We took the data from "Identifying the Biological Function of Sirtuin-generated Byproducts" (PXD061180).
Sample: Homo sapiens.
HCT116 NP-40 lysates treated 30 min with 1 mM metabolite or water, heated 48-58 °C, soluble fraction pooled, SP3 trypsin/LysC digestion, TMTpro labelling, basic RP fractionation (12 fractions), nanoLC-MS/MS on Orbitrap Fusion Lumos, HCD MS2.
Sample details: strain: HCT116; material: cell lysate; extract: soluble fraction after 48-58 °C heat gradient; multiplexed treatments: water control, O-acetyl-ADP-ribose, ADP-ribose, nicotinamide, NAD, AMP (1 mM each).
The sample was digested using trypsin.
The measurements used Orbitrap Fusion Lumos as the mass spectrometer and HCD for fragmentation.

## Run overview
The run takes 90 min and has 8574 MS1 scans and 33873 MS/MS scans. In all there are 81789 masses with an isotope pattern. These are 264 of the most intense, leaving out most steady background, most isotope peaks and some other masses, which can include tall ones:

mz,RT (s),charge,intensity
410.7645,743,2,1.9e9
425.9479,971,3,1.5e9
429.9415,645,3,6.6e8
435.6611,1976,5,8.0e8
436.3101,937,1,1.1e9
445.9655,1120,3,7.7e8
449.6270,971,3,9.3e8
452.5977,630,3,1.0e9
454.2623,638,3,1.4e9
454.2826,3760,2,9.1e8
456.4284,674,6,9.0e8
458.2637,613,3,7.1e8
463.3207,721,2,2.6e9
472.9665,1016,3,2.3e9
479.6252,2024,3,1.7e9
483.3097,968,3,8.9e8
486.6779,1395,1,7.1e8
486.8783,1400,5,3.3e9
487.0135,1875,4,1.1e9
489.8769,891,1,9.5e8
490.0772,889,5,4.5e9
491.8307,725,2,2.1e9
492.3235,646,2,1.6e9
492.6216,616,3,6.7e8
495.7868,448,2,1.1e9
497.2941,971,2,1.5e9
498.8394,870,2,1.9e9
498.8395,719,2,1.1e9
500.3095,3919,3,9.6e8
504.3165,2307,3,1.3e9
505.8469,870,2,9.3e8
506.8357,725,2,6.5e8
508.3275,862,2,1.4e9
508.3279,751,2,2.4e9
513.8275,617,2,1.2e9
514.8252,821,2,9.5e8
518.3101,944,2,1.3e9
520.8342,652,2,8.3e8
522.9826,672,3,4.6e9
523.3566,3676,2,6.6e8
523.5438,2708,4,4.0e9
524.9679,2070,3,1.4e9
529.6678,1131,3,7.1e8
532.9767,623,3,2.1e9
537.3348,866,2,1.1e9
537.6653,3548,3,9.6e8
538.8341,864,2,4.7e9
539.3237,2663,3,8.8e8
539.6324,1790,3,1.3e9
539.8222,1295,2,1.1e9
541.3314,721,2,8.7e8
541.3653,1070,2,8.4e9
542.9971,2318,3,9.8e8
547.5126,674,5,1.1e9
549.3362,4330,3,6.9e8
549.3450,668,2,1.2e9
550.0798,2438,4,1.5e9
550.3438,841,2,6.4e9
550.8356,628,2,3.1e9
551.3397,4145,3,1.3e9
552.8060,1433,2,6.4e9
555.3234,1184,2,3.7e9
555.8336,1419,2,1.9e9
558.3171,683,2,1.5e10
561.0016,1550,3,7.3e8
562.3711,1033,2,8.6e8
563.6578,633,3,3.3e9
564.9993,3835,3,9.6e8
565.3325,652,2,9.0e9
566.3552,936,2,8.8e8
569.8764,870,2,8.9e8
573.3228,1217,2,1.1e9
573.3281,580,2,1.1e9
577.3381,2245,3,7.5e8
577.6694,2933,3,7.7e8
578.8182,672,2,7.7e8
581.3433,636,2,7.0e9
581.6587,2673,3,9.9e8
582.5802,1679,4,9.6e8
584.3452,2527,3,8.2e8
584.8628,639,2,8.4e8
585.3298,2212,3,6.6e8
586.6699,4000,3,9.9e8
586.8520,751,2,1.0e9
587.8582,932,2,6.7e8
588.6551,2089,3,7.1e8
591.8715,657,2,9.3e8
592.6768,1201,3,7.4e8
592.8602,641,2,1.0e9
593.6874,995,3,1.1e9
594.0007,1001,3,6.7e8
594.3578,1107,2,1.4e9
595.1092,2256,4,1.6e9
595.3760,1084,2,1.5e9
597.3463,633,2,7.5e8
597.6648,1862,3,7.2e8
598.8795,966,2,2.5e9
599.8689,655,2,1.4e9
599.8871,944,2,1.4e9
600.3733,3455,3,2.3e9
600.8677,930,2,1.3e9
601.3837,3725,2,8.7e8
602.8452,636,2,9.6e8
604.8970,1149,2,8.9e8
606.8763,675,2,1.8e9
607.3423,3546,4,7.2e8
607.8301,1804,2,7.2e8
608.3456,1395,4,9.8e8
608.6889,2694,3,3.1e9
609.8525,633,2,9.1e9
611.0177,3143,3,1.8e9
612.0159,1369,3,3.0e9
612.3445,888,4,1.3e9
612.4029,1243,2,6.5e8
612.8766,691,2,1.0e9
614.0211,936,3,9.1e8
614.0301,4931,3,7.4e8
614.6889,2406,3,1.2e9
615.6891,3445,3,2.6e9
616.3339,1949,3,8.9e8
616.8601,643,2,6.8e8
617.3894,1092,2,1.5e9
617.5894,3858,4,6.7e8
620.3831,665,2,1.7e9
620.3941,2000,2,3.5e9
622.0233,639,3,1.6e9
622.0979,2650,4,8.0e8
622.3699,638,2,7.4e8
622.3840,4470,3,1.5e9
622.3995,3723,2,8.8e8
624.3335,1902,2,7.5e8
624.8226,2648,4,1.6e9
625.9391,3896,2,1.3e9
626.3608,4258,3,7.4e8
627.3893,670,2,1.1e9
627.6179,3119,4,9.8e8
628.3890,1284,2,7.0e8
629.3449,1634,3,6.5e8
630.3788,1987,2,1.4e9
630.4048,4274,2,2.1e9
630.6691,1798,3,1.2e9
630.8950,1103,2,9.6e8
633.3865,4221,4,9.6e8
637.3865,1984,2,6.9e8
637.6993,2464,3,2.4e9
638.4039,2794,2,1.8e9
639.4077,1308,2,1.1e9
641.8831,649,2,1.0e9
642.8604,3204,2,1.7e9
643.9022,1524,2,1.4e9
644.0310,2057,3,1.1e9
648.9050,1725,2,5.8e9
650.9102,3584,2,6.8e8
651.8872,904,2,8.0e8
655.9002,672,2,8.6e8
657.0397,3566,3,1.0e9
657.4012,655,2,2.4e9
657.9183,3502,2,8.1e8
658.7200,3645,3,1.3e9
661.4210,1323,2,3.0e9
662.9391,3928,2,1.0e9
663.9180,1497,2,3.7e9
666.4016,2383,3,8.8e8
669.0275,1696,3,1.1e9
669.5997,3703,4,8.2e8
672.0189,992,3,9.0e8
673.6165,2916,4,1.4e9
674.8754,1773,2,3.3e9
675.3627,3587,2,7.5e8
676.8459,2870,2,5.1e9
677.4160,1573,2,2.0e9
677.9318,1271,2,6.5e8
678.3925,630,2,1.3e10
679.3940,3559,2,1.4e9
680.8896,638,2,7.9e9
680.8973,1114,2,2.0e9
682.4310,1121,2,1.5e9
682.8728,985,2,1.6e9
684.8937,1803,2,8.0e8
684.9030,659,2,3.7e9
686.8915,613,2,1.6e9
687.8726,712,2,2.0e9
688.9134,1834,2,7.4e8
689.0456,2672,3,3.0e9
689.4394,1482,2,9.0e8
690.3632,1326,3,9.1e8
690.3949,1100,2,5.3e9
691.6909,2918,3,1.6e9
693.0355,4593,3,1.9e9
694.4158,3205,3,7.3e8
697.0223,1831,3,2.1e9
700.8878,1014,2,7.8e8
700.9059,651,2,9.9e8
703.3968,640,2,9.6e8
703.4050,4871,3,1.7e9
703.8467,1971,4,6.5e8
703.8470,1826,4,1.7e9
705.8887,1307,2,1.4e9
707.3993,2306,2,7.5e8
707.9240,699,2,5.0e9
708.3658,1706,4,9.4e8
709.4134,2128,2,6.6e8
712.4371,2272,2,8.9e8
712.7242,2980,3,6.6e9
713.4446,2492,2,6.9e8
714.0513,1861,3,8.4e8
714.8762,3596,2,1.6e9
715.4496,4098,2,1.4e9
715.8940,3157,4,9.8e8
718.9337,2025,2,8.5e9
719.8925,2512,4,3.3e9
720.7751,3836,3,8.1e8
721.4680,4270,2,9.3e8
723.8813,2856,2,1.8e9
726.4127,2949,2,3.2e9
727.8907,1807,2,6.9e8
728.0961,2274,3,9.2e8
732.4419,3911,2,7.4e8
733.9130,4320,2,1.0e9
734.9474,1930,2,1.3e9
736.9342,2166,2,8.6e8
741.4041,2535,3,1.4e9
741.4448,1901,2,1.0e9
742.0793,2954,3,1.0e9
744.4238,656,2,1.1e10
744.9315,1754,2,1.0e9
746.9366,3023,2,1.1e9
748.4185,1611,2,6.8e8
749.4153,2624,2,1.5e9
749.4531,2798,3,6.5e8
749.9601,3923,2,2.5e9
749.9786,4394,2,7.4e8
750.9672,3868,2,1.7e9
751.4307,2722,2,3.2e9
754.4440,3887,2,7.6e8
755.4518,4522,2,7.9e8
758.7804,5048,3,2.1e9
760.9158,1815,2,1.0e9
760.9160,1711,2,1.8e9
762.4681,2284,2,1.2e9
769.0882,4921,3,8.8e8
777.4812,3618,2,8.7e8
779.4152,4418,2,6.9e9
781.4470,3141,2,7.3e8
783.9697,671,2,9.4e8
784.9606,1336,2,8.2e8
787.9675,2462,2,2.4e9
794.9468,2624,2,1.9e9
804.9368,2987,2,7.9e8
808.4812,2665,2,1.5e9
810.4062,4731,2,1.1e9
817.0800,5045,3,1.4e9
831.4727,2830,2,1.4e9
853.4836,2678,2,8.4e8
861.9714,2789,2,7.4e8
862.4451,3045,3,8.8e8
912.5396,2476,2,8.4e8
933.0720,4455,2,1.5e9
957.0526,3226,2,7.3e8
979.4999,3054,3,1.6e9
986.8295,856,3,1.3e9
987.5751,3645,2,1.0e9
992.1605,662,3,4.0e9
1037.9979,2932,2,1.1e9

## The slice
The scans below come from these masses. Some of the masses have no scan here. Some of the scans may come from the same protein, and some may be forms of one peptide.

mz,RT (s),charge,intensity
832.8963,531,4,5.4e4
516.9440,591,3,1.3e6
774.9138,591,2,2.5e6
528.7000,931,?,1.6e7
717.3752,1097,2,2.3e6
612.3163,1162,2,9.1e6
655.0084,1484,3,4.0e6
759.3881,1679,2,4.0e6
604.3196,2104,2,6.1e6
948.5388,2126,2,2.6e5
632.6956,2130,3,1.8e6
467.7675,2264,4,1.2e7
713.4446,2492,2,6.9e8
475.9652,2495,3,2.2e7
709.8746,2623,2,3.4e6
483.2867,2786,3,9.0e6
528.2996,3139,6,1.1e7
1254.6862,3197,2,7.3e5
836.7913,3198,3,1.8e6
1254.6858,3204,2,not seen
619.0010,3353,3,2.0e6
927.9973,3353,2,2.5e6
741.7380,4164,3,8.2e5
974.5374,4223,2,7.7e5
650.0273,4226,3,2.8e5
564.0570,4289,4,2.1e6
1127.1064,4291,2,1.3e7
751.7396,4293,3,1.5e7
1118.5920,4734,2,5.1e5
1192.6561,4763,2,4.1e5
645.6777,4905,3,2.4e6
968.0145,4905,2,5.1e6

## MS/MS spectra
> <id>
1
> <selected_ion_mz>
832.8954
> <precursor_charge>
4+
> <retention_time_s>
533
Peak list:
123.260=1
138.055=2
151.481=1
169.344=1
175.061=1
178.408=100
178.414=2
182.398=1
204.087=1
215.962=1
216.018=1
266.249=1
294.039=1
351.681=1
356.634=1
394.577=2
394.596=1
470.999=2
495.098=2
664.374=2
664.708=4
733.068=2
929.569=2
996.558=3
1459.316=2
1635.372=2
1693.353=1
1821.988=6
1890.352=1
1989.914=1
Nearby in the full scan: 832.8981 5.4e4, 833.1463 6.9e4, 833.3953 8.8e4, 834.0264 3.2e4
Peptide matches: none found

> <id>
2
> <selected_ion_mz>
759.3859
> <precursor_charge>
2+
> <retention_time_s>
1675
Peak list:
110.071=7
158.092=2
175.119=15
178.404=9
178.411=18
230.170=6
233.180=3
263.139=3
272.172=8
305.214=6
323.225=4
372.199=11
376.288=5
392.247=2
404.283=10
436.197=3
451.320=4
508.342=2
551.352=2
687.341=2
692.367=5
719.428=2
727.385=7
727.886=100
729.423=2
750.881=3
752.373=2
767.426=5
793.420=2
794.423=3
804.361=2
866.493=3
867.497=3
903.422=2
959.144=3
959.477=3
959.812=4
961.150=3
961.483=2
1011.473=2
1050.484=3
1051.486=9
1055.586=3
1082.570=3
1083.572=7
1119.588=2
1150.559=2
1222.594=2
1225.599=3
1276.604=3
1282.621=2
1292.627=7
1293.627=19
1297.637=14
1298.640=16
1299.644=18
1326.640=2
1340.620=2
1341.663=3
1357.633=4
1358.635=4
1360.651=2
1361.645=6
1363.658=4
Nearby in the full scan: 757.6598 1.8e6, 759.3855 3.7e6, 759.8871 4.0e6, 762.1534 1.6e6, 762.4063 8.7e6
Peptide matches:
- [+304.2071]-VFSEVTDNM[+15.9949]R [65%]
Fragment annotation: y1 at 175.119, y3 at 436.197, b1 at 404.283, b2 at 551.352, b4 at 767.426, b5 at 866.493, b7 at 1082.570, y1-17 at 158.092, y3-64 at 372.199, y6-64 at 687.341, y8-64 at 903.422, y9-64 at 1050.484, a1 at 376.288, parent-64^2+ at 727.385, whole tag at 305.214

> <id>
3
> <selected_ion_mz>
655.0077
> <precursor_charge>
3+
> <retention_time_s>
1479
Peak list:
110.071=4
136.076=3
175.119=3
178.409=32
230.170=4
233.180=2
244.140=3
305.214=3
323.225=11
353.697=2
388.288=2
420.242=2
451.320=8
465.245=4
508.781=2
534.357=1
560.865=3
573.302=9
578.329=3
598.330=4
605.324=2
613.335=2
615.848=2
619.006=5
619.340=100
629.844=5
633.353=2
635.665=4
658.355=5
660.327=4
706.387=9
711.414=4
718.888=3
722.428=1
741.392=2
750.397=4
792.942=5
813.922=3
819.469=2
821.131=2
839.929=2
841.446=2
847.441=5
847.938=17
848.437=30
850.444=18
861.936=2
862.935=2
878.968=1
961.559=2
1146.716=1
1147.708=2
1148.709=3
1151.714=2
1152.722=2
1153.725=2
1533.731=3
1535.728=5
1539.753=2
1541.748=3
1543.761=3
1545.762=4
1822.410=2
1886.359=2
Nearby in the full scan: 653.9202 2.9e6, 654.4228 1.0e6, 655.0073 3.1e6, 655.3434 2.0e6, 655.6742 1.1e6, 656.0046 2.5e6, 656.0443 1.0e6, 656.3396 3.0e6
Peptide matches:
- [+304.2071]-C[+57.0215]LQLSESENM[+15.9949]K[+304.2071] [90%]
Fragment annotation: y1 at 451.320, y4 at 841.446, b1 at 465.245, b2 at 578.329, b3 at 706.387, b4 at 819.469, y2-64 at 534.357, whole tag at 305.214

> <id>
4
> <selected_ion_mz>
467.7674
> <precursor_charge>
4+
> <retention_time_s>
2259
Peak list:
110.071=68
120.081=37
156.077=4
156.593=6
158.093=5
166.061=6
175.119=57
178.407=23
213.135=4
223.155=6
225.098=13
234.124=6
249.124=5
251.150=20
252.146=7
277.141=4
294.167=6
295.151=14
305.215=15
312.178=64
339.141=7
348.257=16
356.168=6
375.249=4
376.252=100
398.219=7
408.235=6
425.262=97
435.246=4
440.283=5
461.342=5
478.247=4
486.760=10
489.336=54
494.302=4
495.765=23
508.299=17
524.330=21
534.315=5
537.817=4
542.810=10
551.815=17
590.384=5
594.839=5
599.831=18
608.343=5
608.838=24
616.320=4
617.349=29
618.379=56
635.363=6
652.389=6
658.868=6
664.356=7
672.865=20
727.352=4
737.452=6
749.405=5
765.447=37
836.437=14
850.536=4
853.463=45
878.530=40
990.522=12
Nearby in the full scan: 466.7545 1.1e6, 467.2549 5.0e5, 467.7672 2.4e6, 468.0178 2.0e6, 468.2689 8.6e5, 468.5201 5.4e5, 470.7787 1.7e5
Peptide matches:
- [+304.2071]-ALEFLHSNQVIHR [99%]
Fragment annotation: y1 at 175.119, y2 at 312.178, y2^2+ at 156.593, y3 at 425.262, y3^2+ at 213.135, y4 at 524.330, y5 at 652.389, y7 at 853.463, y8 at 990.522, y8^2+ at 495.765, b1 at 376.252, b2 at 489.336, b3 at 618.379, b4 at 765.447, b5 at 878.530, b6^2+ at 508.299, b7^2+ at 551.815, b8^2+ at 608.838, b9^2+ at 672.865, y1-17 at 158.093, y2-18 at 294.167, y2-17 at 295.151, y3-17 at 408.235, y5-17 at 635.363, y6-17 at 749.405, y7-17 at 836.437, y8-18^2+ at 486.760, b7-18^2+ at 542.810, b8-18^2+ at 599.831, b9-17^2+ at 664.356, a1 at 348.257, a2 at 461.342, a3 at 590.384, a4 at 737.452, a5 at 850.536, internal-LH-28 at 223.155, internal-HS at 225.098, internal-LH at 251.150, internal-HSN at 339.141, internal-FLH at 398.219, immonium H at 110.071, immonium F at 120.081, whole tag at 305.215

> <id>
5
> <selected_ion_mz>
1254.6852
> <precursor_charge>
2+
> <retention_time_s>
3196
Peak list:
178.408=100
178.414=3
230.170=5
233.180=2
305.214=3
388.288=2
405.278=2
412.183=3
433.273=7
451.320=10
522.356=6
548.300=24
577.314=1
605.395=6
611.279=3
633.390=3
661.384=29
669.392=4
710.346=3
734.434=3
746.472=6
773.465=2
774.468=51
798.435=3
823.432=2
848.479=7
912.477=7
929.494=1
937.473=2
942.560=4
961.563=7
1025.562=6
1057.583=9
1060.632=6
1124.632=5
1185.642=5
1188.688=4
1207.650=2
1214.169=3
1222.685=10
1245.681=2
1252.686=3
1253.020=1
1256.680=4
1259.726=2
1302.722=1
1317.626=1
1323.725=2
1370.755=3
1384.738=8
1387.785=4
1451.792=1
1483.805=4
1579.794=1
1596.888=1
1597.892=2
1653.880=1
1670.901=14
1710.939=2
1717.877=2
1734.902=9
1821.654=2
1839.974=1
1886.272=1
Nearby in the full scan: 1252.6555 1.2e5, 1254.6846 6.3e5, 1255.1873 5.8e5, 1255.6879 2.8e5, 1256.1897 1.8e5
Peptide matches:
- [+304.2071]-QDLLPADQAQVLNEM[+15.9949]AK[+304.2071] [99%]
Fragment annotation: y1 at 451.320, y2 at 522.356, y3 at 669.392, y4 at 798.435, y5 at 912.477, y6 at 1025.562, y7 at 1124.632, y8 at 1252.686, y9 at 1323.725, y10 at 1451.792, y13 at 1734.902, b1 at 433.273, b2 at 548.300, b3 at 661.384, b4 at 774.468, b6 at 942.560, b7 at 1057.583, b8 at 1185.642, b9 at 1256.680, b10 at 1384.738, b11 at 1483.805, b12 at 1596.888, b13 at 1710.939, b14 at 1839.974, y3-64 at 605.395, y4-64 at 734.434, y5-64 at 848.479, y6-64 at 961.563, y7-64 at 1060.632, y8-64 at 1188.688, y9-64 at 1259.726, y10-64 at 1387.785, y13-64 at 1670.901, y13-17 at 1717.877, a1 at 405.278, a3 at 633.390, a4 at 746.472, parent-64^2+ at 1222.685, parent-18^2+ at 1245.681, internal-PADQ at 412.183, internal-PADQAQ at 611.279, whole tag at 305.214, b12 isotope at 1597.892

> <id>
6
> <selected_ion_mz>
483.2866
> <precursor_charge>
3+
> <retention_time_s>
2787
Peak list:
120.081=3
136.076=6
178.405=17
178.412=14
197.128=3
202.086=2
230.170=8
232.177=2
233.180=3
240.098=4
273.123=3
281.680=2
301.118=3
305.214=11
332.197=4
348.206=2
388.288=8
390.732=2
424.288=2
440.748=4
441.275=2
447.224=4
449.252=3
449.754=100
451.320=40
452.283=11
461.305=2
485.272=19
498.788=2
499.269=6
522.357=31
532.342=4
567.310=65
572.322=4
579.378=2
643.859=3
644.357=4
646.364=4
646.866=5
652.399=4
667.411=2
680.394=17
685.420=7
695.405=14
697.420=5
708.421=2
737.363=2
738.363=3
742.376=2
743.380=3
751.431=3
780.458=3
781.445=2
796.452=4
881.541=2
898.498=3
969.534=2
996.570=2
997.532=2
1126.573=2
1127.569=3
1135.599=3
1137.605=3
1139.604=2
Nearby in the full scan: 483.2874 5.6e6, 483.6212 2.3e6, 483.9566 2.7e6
Peptide matches: unknown

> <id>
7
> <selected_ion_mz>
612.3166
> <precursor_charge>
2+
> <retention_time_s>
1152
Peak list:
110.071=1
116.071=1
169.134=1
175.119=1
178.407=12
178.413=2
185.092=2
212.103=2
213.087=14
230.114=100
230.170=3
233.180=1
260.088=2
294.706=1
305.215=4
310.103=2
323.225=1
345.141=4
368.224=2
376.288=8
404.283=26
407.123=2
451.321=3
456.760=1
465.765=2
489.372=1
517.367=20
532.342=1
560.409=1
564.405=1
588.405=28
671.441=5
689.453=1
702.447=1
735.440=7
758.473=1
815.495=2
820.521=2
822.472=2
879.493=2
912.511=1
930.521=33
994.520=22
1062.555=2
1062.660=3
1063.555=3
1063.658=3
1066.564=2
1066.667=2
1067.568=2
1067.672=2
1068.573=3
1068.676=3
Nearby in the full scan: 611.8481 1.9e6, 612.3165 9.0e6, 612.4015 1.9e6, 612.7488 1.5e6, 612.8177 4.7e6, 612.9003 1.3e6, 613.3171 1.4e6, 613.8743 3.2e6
Peptide matches:
- [+304.2071]-VLAM[+15.9949]SGDPN [99%]
Fragment annotation: y2 at 230.114, y3 at 345.141, b1 at 404.283, b2 at 517.367, b3 at 588.405, b4 at 735.440, b5 at 822.472, b6 at 879.493, b7 at 994.520, y2-18 at 212.103, y2-17 at 213.087, b4-64 at 671.441, b5-64 at 758.473, b6-64 at 815.495, b7-64 at 930.521, a1 at 376.288, a2 at 489.372, a3 at 560.409, internal-SGD at 260.088, internal-M[+15.9949]SGD at 407.123, whole tag at 305.215

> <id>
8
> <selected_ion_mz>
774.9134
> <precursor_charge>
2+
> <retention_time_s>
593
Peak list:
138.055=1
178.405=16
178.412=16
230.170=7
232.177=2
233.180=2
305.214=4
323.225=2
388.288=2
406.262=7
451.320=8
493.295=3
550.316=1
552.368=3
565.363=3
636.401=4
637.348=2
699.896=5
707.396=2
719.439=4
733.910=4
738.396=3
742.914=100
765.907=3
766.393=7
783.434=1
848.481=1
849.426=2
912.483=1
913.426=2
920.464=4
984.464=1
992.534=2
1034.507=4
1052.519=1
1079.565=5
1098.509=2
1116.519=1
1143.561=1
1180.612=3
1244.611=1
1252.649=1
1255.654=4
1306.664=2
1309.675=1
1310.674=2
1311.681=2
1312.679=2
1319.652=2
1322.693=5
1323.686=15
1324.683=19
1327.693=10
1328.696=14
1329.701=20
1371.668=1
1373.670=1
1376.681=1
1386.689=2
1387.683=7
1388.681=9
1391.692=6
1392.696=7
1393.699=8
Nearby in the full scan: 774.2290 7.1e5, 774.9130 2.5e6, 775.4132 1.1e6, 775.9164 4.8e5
Peptide matches:
- [+304.2071]-TSGSEM[+15.9949]ANK[+304.2071] [90%]
Fragment annotation: y1 at 451.320, y2 at 565.363, y3 at 636.401, y4 at 783.434, y5 at 912.483, y8 at 1143.561, b1 at 406.262, b2 at 493.295, b3 at 550.316, b4 at 637.348, b5 at 766.393, b6 at 913.426, b7 at 984.464, b8 at 1098.509, y4-64 at 719.439, y5-64 at 848.481, y7-64 at 992.534, y8-64 at 1079.565, b6-64 at 849.426, b7-64 at 920.464, b8-64 at 1034.507, a5 at 738.396, parent-64^2+ at 742.914, parent-18^2+ at 765.907, whole tag at 305.214

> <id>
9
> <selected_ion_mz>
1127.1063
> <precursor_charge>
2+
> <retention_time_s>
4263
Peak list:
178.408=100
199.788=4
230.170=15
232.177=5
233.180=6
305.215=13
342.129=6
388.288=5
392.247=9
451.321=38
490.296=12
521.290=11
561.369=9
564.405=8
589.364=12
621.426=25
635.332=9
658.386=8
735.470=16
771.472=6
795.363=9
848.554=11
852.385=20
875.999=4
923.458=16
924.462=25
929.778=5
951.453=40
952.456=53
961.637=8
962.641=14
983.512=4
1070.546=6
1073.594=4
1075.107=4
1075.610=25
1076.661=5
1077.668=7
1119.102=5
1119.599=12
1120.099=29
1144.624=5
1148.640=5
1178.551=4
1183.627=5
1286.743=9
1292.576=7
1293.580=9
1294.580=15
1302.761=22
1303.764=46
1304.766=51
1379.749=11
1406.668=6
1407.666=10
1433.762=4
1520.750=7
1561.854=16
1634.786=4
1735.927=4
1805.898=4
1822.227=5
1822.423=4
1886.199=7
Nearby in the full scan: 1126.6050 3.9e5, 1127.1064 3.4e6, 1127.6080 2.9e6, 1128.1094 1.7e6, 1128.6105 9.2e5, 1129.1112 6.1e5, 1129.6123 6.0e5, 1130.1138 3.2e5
Peptide matches:
- [+304.2071]-SENC[+57.0215]GVPEDLLNGLK[+304.2071] [99%]
Fragment annotation: y1 at 451.321, y2 at 564.405, y3 at 621.426, y4 at 735.470, y5 at 848.554, y6 at 961.637, y7 at 1076.661, y9 at 1302.761, b1 at 392.247, b2 at 521.290, b3 at 635.332, b4 at 795.363, b5 at 852.385, b6 at 951.453, b9 at 1292.576, a6 at 923.458, internal-PED at 342.129, whole tag at 305.215, b9 isotope at 1293.580

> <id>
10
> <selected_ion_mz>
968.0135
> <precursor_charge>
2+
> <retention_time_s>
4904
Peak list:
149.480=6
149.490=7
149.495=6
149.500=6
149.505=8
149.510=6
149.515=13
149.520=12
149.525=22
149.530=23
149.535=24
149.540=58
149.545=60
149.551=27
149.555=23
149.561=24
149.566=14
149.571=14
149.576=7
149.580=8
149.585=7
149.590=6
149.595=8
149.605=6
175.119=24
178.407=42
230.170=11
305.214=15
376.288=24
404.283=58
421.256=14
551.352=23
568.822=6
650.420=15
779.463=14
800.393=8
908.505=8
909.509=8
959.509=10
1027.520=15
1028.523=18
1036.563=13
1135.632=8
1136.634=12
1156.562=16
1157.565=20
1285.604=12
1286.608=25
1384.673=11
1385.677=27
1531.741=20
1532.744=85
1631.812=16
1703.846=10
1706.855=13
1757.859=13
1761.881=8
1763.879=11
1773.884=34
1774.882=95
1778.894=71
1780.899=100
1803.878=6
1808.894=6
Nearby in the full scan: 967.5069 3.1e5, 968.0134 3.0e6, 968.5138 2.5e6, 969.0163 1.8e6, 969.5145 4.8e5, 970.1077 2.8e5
Peptide matches:
- [+304.2071]-VFVEEQVYSEFVR [99%]
Fragment annotation: y1 at 175.119, y3 at 421.256, y6 at 800.393, y8 at 1027.520, y9 at 1156.562, y10 at 1285.604, y11 at 1384.673, y12 at 1531.741, b1 at 404.283, b2 at 551.352, b3 at 650.420, b4 at 779.463, b5 at 908.505, b6 at 1036.563, b7 at 1135.632, a1 at 376.288, whole tag at 305.214, b5 isotope at 909.509, y8 isotope at 1028.523, y9 isotope at 1157.565

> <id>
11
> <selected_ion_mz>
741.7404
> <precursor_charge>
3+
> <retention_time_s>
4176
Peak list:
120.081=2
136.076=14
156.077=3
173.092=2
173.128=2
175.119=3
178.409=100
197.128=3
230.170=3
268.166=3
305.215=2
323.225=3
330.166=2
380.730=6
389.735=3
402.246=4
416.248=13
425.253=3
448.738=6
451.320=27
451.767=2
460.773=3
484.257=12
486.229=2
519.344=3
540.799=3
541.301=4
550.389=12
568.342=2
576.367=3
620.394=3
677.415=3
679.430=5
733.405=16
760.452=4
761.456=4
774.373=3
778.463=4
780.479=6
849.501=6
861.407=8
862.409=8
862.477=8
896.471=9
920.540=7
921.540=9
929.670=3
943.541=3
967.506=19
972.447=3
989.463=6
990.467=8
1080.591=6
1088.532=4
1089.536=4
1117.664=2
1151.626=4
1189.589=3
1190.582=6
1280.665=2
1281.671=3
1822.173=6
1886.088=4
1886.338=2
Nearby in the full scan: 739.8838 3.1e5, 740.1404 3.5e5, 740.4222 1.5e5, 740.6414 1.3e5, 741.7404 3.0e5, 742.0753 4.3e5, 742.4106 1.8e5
Peptide matches:
- [+304.2071]-ELGEYALAEYTEVK[+304.2071] [99%]
Fragment annotation: y1 at 451.320, y2 at 550.389, y3 at 679.430, y4 at 780.479, y5 at 943.541, b4 at 733.405, b5 at 896.471, b6 at 967.506, b7 at 1080.591, b8 at 1151.626, b9 at 1280.665, a2 at 519.344, a3 at 576.367, internal-TEV at 330.166, immonium Y at 136.076, whole tag at 305.215, b9 isotope at 1281.671
Likely also present: [+304.2071]-TLTGTAALTVQSQEDNLR [z=3] - y1 at 175.119, y3 at 402.246, b3 at 620.394, b4 at 677.415, y6 at 774.373, b5 at 778.463, b6 at 849.501, y7 at 861.407, b7 at 920.540, y8 at 989.463, y9 at 1088.532

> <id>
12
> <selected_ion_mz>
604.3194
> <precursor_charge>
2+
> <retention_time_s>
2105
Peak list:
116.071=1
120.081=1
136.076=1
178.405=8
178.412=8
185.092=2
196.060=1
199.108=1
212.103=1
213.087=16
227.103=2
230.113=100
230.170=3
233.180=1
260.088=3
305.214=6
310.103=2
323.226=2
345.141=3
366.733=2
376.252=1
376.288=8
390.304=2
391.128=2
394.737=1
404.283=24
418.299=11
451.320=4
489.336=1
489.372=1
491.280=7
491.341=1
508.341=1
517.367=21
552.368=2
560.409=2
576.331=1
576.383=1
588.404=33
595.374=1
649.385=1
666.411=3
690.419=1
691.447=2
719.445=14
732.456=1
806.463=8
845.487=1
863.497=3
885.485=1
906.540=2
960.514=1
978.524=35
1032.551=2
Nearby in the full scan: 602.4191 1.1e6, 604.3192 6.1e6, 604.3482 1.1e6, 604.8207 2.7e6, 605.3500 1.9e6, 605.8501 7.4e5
Against scan 7, this peptide measures about 15.99 Da lighter. Shared peaks include scan 7's b1, b2, b3, y2 and y3. Shifted by that mass: scan 7's b4 to 719.445, b6 to 863.497, b7 to 978.524.
Peptide matches:
- [+304.2071]-VLAMSGDPN [99%]
Fragment annotation: y2 at 230.113, y3 at 345.141, b1 at 404.283, b2 at 517.367, b3 at 588.404, b4 at 719.445, b6 at 863.497, b7 at 978.524, y2-18 at 212.103, y2-17 at 213.087, b6-18 at 845.487, b7-18 at 960.514, a1 at 376.288, a2 at 489.372, a3 at 560.409, a4 at 691.447, internal-SGD at 260.088, internal-MSGD at 391.128, whole tag at 305.214

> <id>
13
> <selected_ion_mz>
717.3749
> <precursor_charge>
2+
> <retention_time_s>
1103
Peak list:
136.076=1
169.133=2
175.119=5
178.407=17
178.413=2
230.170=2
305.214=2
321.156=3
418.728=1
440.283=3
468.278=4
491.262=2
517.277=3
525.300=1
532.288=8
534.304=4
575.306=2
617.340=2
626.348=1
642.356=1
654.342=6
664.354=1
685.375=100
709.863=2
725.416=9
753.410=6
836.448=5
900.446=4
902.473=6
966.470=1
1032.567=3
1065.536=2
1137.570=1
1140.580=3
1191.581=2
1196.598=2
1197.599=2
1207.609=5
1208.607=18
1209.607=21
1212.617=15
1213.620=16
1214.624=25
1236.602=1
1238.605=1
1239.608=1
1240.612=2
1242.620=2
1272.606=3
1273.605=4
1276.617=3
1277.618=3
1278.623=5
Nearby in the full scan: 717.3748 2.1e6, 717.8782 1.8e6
Peptide matches:
- [+304.2071]-YGEVM[+15.9949]PVYR [90%]
Fragment annotation: y1 at 175.119, y4 at 534.304, y8 at 966.470, b1 at 468.278, b2 at 525.300, b3 at 654.342, b4 at 753.410, b5 at 900.446, y2-17 at 321.156, y4-17 at 517.277, y5-64 at 617.340, y8-64 at 902.473, b5-64 at 836.448, b7-64 at 1032.567, a1 at 440.283, a3 at 626.348, a4 at 725.416, parent-64^2+ at 685.375, immonium Y at 136.076, whole tag at 305.214

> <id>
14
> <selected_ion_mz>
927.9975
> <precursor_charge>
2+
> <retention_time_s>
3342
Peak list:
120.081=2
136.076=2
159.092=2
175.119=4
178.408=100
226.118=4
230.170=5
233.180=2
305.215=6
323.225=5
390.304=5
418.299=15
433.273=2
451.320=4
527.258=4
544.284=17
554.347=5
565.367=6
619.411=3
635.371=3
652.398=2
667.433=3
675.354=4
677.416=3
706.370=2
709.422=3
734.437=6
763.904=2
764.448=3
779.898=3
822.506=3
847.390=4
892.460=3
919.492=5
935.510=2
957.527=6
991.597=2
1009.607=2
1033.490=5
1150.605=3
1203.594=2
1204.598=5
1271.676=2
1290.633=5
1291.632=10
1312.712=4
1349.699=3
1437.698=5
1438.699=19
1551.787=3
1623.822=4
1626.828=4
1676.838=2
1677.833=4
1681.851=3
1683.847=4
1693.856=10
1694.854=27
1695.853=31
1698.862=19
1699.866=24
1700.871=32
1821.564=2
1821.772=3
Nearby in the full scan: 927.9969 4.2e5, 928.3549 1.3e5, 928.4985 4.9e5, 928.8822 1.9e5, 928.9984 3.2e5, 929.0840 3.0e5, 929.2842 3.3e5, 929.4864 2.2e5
Peptide matches:
- [+304.2071]-LFSGLSVSSEGPSQR [99%]
Fragment annotation: y1 at 175.119, y5 at 544.284, y8 at 847.390, y10 at 1033.490, y12 at 1203.594, y13 at 1290.633, y14 at 1437.698, b1 at 418.299, b2 at 565.367, b3 at 652.398, b4 at 709.422, b5 at 822.506, y5-17 at 527.258, a1 at 390.304, parent-17^2+ at 919.492, immonium F at 120.081, whole tag at 305.215

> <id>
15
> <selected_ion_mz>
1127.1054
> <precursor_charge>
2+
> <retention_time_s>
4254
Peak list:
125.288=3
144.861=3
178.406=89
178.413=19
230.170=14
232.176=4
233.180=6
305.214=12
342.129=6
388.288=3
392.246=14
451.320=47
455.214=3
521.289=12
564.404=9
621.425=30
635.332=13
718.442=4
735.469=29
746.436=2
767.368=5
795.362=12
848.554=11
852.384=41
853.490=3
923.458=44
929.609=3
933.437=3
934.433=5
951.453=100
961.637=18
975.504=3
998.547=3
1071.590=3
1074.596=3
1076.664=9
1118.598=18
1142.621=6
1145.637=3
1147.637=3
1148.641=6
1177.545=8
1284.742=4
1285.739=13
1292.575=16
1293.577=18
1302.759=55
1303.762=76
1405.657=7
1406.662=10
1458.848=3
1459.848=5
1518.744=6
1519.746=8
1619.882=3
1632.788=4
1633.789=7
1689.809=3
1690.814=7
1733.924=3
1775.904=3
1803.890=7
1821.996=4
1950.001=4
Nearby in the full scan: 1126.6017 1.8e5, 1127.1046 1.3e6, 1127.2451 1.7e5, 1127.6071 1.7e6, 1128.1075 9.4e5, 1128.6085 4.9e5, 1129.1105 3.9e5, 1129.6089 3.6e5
Same precursor as scan 9 and at about the same time. Shared peaks include that scan's y1, y2, y3, y4, y5, y6, y7 and y9.
Peptide matches:
- [+304.2071]-SENC[+57.0215]GVPEDLLNGLK[+304.2071] [99%]
Fragment annotation: y1 at 451.320, y2 at 564.404, y3 at 621.425, y4 at 735.469, y5 at 848.554, y6 at 961.637, y7 at 1076.664, y9 at 1302.759, y11 at 1458.848, b1 at 392.246, b2 at 521.289, b3 at 635.332, b4 at 795.362, b5 at 852.384, b6 at 951.453, b8 at 1177.545, b9 at 1292.575, b10 at 1405.657, b11 at 1518.744, b12 at 1632.788, b13 at 1689.809, y4-17 at 718.442, y9-18 at 1284.742, y9-17 at 1285.739, b6-18 at 933.437, b6-17 at 934.433, a4 at 767.368, a6 at 923.458, parent-17^2+ at 1118.598, internal-PED at 342.129, internal-PEDL at 455.214, whole tag at 305.214, b9 isotope at 1293.577, y9 isotope at 1303.762, b10 isotope at 1406.662, b11 isotope at 1519.746

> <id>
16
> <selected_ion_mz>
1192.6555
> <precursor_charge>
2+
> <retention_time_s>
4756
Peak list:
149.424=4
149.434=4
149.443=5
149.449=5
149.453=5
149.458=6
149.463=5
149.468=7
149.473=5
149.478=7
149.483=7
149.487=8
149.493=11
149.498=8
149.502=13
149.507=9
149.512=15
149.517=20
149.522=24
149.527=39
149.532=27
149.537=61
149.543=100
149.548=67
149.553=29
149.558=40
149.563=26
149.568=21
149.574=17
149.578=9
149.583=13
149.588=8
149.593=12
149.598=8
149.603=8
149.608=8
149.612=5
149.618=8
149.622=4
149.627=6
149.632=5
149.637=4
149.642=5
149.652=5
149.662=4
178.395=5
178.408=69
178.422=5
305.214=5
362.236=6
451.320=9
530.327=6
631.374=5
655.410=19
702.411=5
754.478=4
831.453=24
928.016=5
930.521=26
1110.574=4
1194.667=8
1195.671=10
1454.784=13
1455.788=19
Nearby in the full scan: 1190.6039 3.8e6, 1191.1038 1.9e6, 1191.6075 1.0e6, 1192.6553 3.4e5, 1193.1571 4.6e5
Peptide matches:
- [+304.2071]-GPATAEVPYPDDLVGFK[+304.2071] [90%]
Fragment annotation: y1 at 451.320, y3 at 655.410, y4 at 754.478, y8 at 1194.667, y10 at 1454.784, b1 at 362.236, b3 at 530.327, b4 at 631.374, b5 at 702.411, b6 at 831.453, b7 at 930.521, whole tag at 305.214, y8 isotope at 1195.671, y10 isotope at 1455.788

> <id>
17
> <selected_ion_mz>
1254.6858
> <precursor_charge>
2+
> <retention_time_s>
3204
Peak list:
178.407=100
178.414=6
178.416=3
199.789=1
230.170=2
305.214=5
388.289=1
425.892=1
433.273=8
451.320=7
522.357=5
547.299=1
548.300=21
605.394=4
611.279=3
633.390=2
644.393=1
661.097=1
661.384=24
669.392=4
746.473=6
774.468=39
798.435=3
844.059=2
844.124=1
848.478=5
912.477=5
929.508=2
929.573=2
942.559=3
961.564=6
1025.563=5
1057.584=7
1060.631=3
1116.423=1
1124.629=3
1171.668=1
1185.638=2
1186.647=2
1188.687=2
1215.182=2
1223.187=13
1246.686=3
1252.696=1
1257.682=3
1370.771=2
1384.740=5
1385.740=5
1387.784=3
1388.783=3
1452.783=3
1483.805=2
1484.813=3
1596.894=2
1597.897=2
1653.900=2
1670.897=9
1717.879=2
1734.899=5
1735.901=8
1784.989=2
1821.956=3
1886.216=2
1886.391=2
The same precursor as scan 5 and at about the same time. The peaks in common include scan 5's y2, y3, y4, y5, y6, y7, y8 and y13.
Peptide matches:
- [+304.2071]-QDLLPADQAQVLNEM[+15.9949]AK[+304.2071] [99%]
Fragment annotation: y1 at 451.320, y2 at 522.357, y3 at 669.392, y4 at 798.435, y5 at 912.477, y6 at 1025.563, y7 at 1124.629, y8 at 1252.696, y13 at 1734.899, b1 at 433.273, b2 at 548.300, b3 at 661.384, b4 at 774.468, b6 at 942.559, b7 at 1057.584, b8 at 1185.638, b10 at 1384.740, b11 at 1483.805, b12 at 1596.894, y3-64 at 605.394, y5-64 at 848.478, y6-64 at 961.564, y7-64 at 1060.631, y8-64 at 1188.687, y10-64 at 1387.784, y13-64 at 1670.897, y13-17 at 1717.879, b14-18 at 1821.956, a3 at 633.390, a4 at 746.473, internal-PADQAQ at 611.279, whole tag at 305.214, b8 isotope at 1186.647, b10 isotope at 1385.740, y10-64 isotope at 1388.783, b11 isotope at 1484.813, b12 isotope at 1597.897, y13 isotope at 1735.901

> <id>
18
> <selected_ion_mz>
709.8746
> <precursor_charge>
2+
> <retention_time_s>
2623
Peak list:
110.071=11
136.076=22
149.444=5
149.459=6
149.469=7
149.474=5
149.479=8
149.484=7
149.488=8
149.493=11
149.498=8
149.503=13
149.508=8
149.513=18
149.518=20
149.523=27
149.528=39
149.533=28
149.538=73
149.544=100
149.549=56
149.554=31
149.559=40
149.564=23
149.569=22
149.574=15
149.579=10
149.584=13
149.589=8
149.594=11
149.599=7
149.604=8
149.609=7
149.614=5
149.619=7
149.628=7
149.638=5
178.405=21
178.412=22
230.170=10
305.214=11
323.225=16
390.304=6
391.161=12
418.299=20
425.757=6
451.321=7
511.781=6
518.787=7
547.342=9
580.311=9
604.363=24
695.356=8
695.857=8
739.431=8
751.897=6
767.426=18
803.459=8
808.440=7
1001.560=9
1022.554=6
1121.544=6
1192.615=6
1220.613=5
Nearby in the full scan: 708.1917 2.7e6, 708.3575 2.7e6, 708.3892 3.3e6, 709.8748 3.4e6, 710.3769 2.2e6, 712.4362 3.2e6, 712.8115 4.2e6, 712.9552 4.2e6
Peptide matches: unassigned

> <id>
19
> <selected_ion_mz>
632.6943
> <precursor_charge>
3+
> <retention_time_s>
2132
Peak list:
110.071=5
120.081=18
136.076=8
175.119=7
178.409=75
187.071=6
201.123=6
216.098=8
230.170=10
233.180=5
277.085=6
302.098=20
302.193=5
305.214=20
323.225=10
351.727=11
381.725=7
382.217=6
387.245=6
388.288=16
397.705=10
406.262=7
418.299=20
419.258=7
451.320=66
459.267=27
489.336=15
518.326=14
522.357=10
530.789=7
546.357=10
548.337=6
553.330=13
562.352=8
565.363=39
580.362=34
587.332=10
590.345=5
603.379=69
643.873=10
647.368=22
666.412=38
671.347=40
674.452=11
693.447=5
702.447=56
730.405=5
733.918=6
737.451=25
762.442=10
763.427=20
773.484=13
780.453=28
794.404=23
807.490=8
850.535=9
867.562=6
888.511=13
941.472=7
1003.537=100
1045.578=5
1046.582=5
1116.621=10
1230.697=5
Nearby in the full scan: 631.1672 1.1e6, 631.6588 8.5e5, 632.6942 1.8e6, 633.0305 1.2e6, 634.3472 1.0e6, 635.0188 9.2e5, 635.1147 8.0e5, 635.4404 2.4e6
Peptide matches:
- [+304.2071]-LAGGVADDINTNK[+304.2071] [99%]
Fragment annotation: y1 at 451.320, y2 at 565.363, y3 at 666.412, y4 at 780.453, b1 at 418.299, b2 at 489.336, b3 at 546.357, b4 at 603.379, b5 at 702.447, b6 at 773.484, b7 at 888.511, b8 at 1003.537, b9 at 1116.621, y2-17 at 548.337, y4-18 at 762.442, y4-17 at 763.427, y4-18^2+ at 381.725, y4-17^2+ at 382.217, a5 at 674.452, internal-AD at 187.071, internal-NT at 216.098, internal-ADD at 302.098, whole tag at 305.214

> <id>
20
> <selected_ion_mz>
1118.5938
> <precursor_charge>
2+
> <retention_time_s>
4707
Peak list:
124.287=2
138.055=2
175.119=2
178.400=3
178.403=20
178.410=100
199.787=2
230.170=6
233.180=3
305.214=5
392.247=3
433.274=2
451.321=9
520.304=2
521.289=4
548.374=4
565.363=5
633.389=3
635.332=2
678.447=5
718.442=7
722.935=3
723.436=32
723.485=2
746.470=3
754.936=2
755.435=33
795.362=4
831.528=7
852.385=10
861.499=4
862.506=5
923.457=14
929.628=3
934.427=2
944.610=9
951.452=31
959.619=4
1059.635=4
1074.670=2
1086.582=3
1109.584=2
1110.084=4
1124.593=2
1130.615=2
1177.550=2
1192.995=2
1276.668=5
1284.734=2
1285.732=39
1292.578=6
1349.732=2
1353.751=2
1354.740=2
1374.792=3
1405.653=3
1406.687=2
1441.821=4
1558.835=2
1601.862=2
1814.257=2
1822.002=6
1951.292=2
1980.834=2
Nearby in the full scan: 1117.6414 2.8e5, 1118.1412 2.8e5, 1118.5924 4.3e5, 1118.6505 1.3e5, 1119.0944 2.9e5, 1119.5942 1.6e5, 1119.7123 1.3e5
Relative to scan 15, the neutral mass is about 17.02 Da lighter. The peaks in common include scan 15's b3, b4, b5, b6, b8, b9, b10 and y1. Moved by the same mass: that scan's y4 to 718.442, y5 to 831.528, y6 to 944.610, y7 to 1059.635, y9 to 1285.732.
Peptide matches:
- [+304.2071]-SENC[+57.0215]GVPEDLLN[-17.0265]GLK[+304.2071] [70%]
Fragment annotation: y1 at 451.321, y4 at 718.442, y5 at 831.528, y6 at 944.610, y7 at 1059.635, y9 at 1285.732, y11 at 1441.821, y12 at 1601.862, b1 at 392.247, b2 at 521.289, b3 at 635.332, b4 at 795.362, b5 at 852.385, b6 at 951.452, b8 at 1177.550, b9 at 1292.578, b10 at 1405.653, b6-17 at 934.427, a6 at 923.457, parent-18^2+ at 1109.584, parent-17^2+ at 1110.084, whole tag at 305.214

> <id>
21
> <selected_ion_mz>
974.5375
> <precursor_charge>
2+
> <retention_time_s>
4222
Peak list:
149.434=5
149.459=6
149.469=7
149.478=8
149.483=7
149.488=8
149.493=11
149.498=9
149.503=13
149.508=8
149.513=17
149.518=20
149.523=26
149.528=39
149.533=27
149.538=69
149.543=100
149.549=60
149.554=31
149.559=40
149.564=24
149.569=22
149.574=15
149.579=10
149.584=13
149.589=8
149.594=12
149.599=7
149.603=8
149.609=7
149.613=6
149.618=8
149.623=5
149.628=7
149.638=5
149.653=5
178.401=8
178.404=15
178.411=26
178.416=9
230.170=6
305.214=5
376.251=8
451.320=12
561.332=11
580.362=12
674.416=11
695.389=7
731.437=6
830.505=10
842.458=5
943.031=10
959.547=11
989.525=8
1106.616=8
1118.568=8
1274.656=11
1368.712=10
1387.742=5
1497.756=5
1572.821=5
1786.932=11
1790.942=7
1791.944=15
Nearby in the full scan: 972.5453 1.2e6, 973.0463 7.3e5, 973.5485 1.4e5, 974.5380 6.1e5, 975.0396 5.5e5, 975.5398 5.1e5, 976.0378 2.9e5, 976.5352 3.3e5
Peptide matches:
- [+304.2071]-AGQLGVEFFDEK[+304.2071] [99%]
Fragment annotation: y1 at 451.320, y2 at 580.362, y3 at 695.389, y4 at 842.458, y5 at 989.525, y6 at 1118.568, y8 at 1274.656, y9 at 1387.742, y11 at 1572.821, b1 at 376.251, b3 at 561.332, b4 at 674.416, b5 at 731.437, b6 at 830.505, b7 at 959.547, b8 at 1106.616, b10 at 1368.712, b11 at 1497.756, whole tag at 305.214

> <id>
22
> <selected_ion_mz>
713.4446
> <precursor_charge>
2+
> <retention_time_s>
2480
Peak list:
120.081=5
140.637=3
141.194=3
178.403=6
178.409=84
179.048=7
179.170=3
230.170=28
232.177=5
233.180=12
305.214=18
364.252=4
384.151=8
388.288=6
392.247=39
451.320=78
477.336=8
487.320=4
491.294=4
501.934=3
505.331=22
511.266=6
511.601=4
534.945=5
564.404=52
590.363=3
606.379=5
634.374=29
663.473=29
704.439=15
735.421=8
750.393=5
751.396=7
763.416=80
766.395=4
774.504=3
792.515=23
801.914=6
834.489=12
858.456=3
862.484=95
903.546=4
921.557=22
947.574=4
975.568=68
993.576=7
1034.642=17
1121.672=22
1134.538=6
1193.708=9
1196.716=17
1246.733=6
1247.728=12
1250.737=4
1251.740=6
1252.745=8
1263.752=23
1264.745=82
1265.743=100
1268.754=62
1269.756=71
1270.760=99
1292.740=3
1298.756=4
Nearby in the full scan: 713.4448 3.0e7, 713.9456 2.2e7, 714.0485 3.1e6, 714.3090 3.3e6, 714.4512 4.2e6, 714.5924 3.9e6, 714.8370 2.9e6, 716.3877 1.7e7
Peptide matches:
- [+304.2071]-SIEEVIK[+304.2071] [90%]
- [+304.2071]-SLEEVLK[+304.2071] [5%]
Fragment annotation for the first candidate: y1 at 451.320, y2 at 564.404, y3 at 663.473, y4 at 792.515, y5 at 921.557, y6 at 1034.642, b1 at 392.247, b2 at 505.331, b3 at 634.374, b4 at 763.416, b5 at 862.484, b6 at 975.568, y4-18 at 774.504, y5-18 at 903.546, b2-18 at 487.320, a1 at 364.252, a2 at 477.336, a3 at 606.379, a4 at 735.421, a5 at 834.489, a6 at 947.574, parent-18^2+ at 704.439, whole tag at 305.214

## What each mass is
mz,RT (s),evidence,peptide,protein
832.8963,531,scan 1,not assigned,-
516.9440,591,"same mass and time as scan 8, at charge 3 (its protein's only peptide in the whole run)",[+304.2071]-TSGSEM[+15.9949]ANK[+304.2071],ZBTB33 (rests on one peptide)
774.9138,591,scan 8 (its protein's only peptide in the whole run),[+304.2071]-TSGSEM[+15.9949]ANK[+304.2071],ZBTB33 (rests on one peptide)
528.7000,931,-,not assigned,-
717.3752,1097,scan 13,[+304.2071]-YGEVM[+15.9949]PVYR,TMED8
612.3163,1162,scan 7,[+304.2071]-VLAM[+15.9949]SGDPN,PPP2R1A
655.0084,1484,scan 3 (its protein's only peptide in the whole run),[+304.2071]-C[+57.0215]LQLSESENM[+15.9949]K[+304.2071],SPDL1 (rests on one peptide)
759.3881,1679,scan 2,[+304.2071]-VFSEVTDNM[+15.9949]R (uncertain),"ALDH1A3, if the peptide is right"
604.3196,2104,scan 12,[+304.2071]-VLAMSGDPN,PPP2R1A
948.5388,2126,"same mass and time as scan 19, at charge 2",[+304.2071]-LAGGVADDINTNK[+304.2071],DLGAP5
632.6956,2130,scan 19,[+304.2071]-LAGGVADDINTNK[+304.2071],DLGAP5
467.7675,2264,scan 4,[+304.2071]-ALEFLHSNQVIHR,PAK1
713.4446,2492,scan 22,[+304.2071]-SIEEVIK[+304.2071],ALDH1A3 (or a close relative)
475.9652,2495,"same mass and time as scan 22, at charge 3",[+304.2071]-SIEEVIK[+304.2071],ALDH1A3 (or a close relative)
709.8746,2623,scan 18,not assigned,-
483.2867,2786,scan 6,not assigned,-
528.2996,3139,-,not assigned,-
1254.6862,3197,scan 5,[+304.2071]-QDLLPADQAQVLNEM[+15.9949]AK[+304.2071],TMED8
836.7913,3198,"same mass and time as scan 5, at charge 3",[+304.2071]-QDLLPADQAQVLNEM[+15.9949]AK[+304.2071],TMED8
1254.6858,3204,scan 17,[+304.2071]-QDLLPADQAQVLNEM[+15.9949]AK[+304.2071],TMED8
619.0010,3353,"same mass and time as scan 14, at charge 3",[+304.2071]-LFSGLSVSSEGPSQR,DLGAP5
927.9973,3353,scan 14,[+304.2071]-LFSGLSVSSEGPSQR,DLGAP5
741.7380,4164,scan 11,[+304.2071]-ELGEYALAEYTEVK[+304.2071],ALDH1A3
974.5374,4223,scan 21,[+304.2071]-AGQLGVEFFDEK[+304.2071],PPP2R1A (or a close relative)
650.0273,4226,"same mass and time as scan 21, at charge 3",[+304.2071]-AGQLGVEFFDEK[+304.2071],PPP2R1A (or a close relative)
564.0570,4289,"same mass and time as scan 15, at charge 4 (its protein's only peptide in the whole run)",[+304.2071]-SENC[+57.0215]GVPEDLLNGLK[+304.2071],TTC1 (rests on one peptide)
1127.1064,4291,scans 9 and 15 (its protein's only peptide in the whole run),[+304.2071]-SENC[+57.0215]GVPEDLLNGLK[+304.2071],TTC1 (rests on one peptide)
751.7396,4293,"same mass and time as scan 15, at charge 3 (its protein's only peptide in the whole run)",[+304.2071]-SENC[+57.0215]GVPEDLLNGLK[+304.2071],TTC1 (rests on one peptide)
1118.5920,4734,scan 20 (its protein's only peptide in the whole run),[+304.2071]-SENC[+57.0215]GVPEDLLN[-17.0265]GLK[+304.2071] (uncertain),"TTC1, if the peptide is right (rests on one peptide)"
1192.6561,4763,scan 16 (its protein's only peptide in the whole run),[+304.2071]-GPATAEVPYPDDLVGFK[+304.2071],SKIC2 (rests on one peptide)
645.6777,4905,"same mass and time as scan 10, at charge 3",[+304.2071]-VFVEEQVYSEFVR,ALDH1A3
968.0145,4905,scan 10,[+304.2071]-VFVEEQVYSEFVR,ALDH1A3

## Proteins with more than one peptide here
- Scans 5, 13 and 17: 2 peptides of Protein TMED8 (TMED8, Q6PL24). These scans cover residues 96-112 and 273-281 of its 325 residues.
- Scans 7, 12 and 21: 2 peptides of Serine/threonine-protein phosphatase 2A 65 kDa regulatory subunit A alpha isoform (PPP2R1A, P30153). These scans cover residues 431-442 and 486-494 of its 589 residues. 1 of the peptides could also come from a close relative.
- Scans 10, 11 and 22: 3 peptides of Retinaldehyde dehydrogenase 3 (ALDH1A3, P47895). These scans cover residues 320-332, 424-430 and 488-501 of its 512 residues. 1 of the peptides could also come from a close relative. Scan 2 may belong here too.
- Scans 14 and 19: 2 peptides of Disks large-associated protein 5 (DLGAP5, Q15398). These scans cover residues 622-636 and 729-741 of its 846 residues.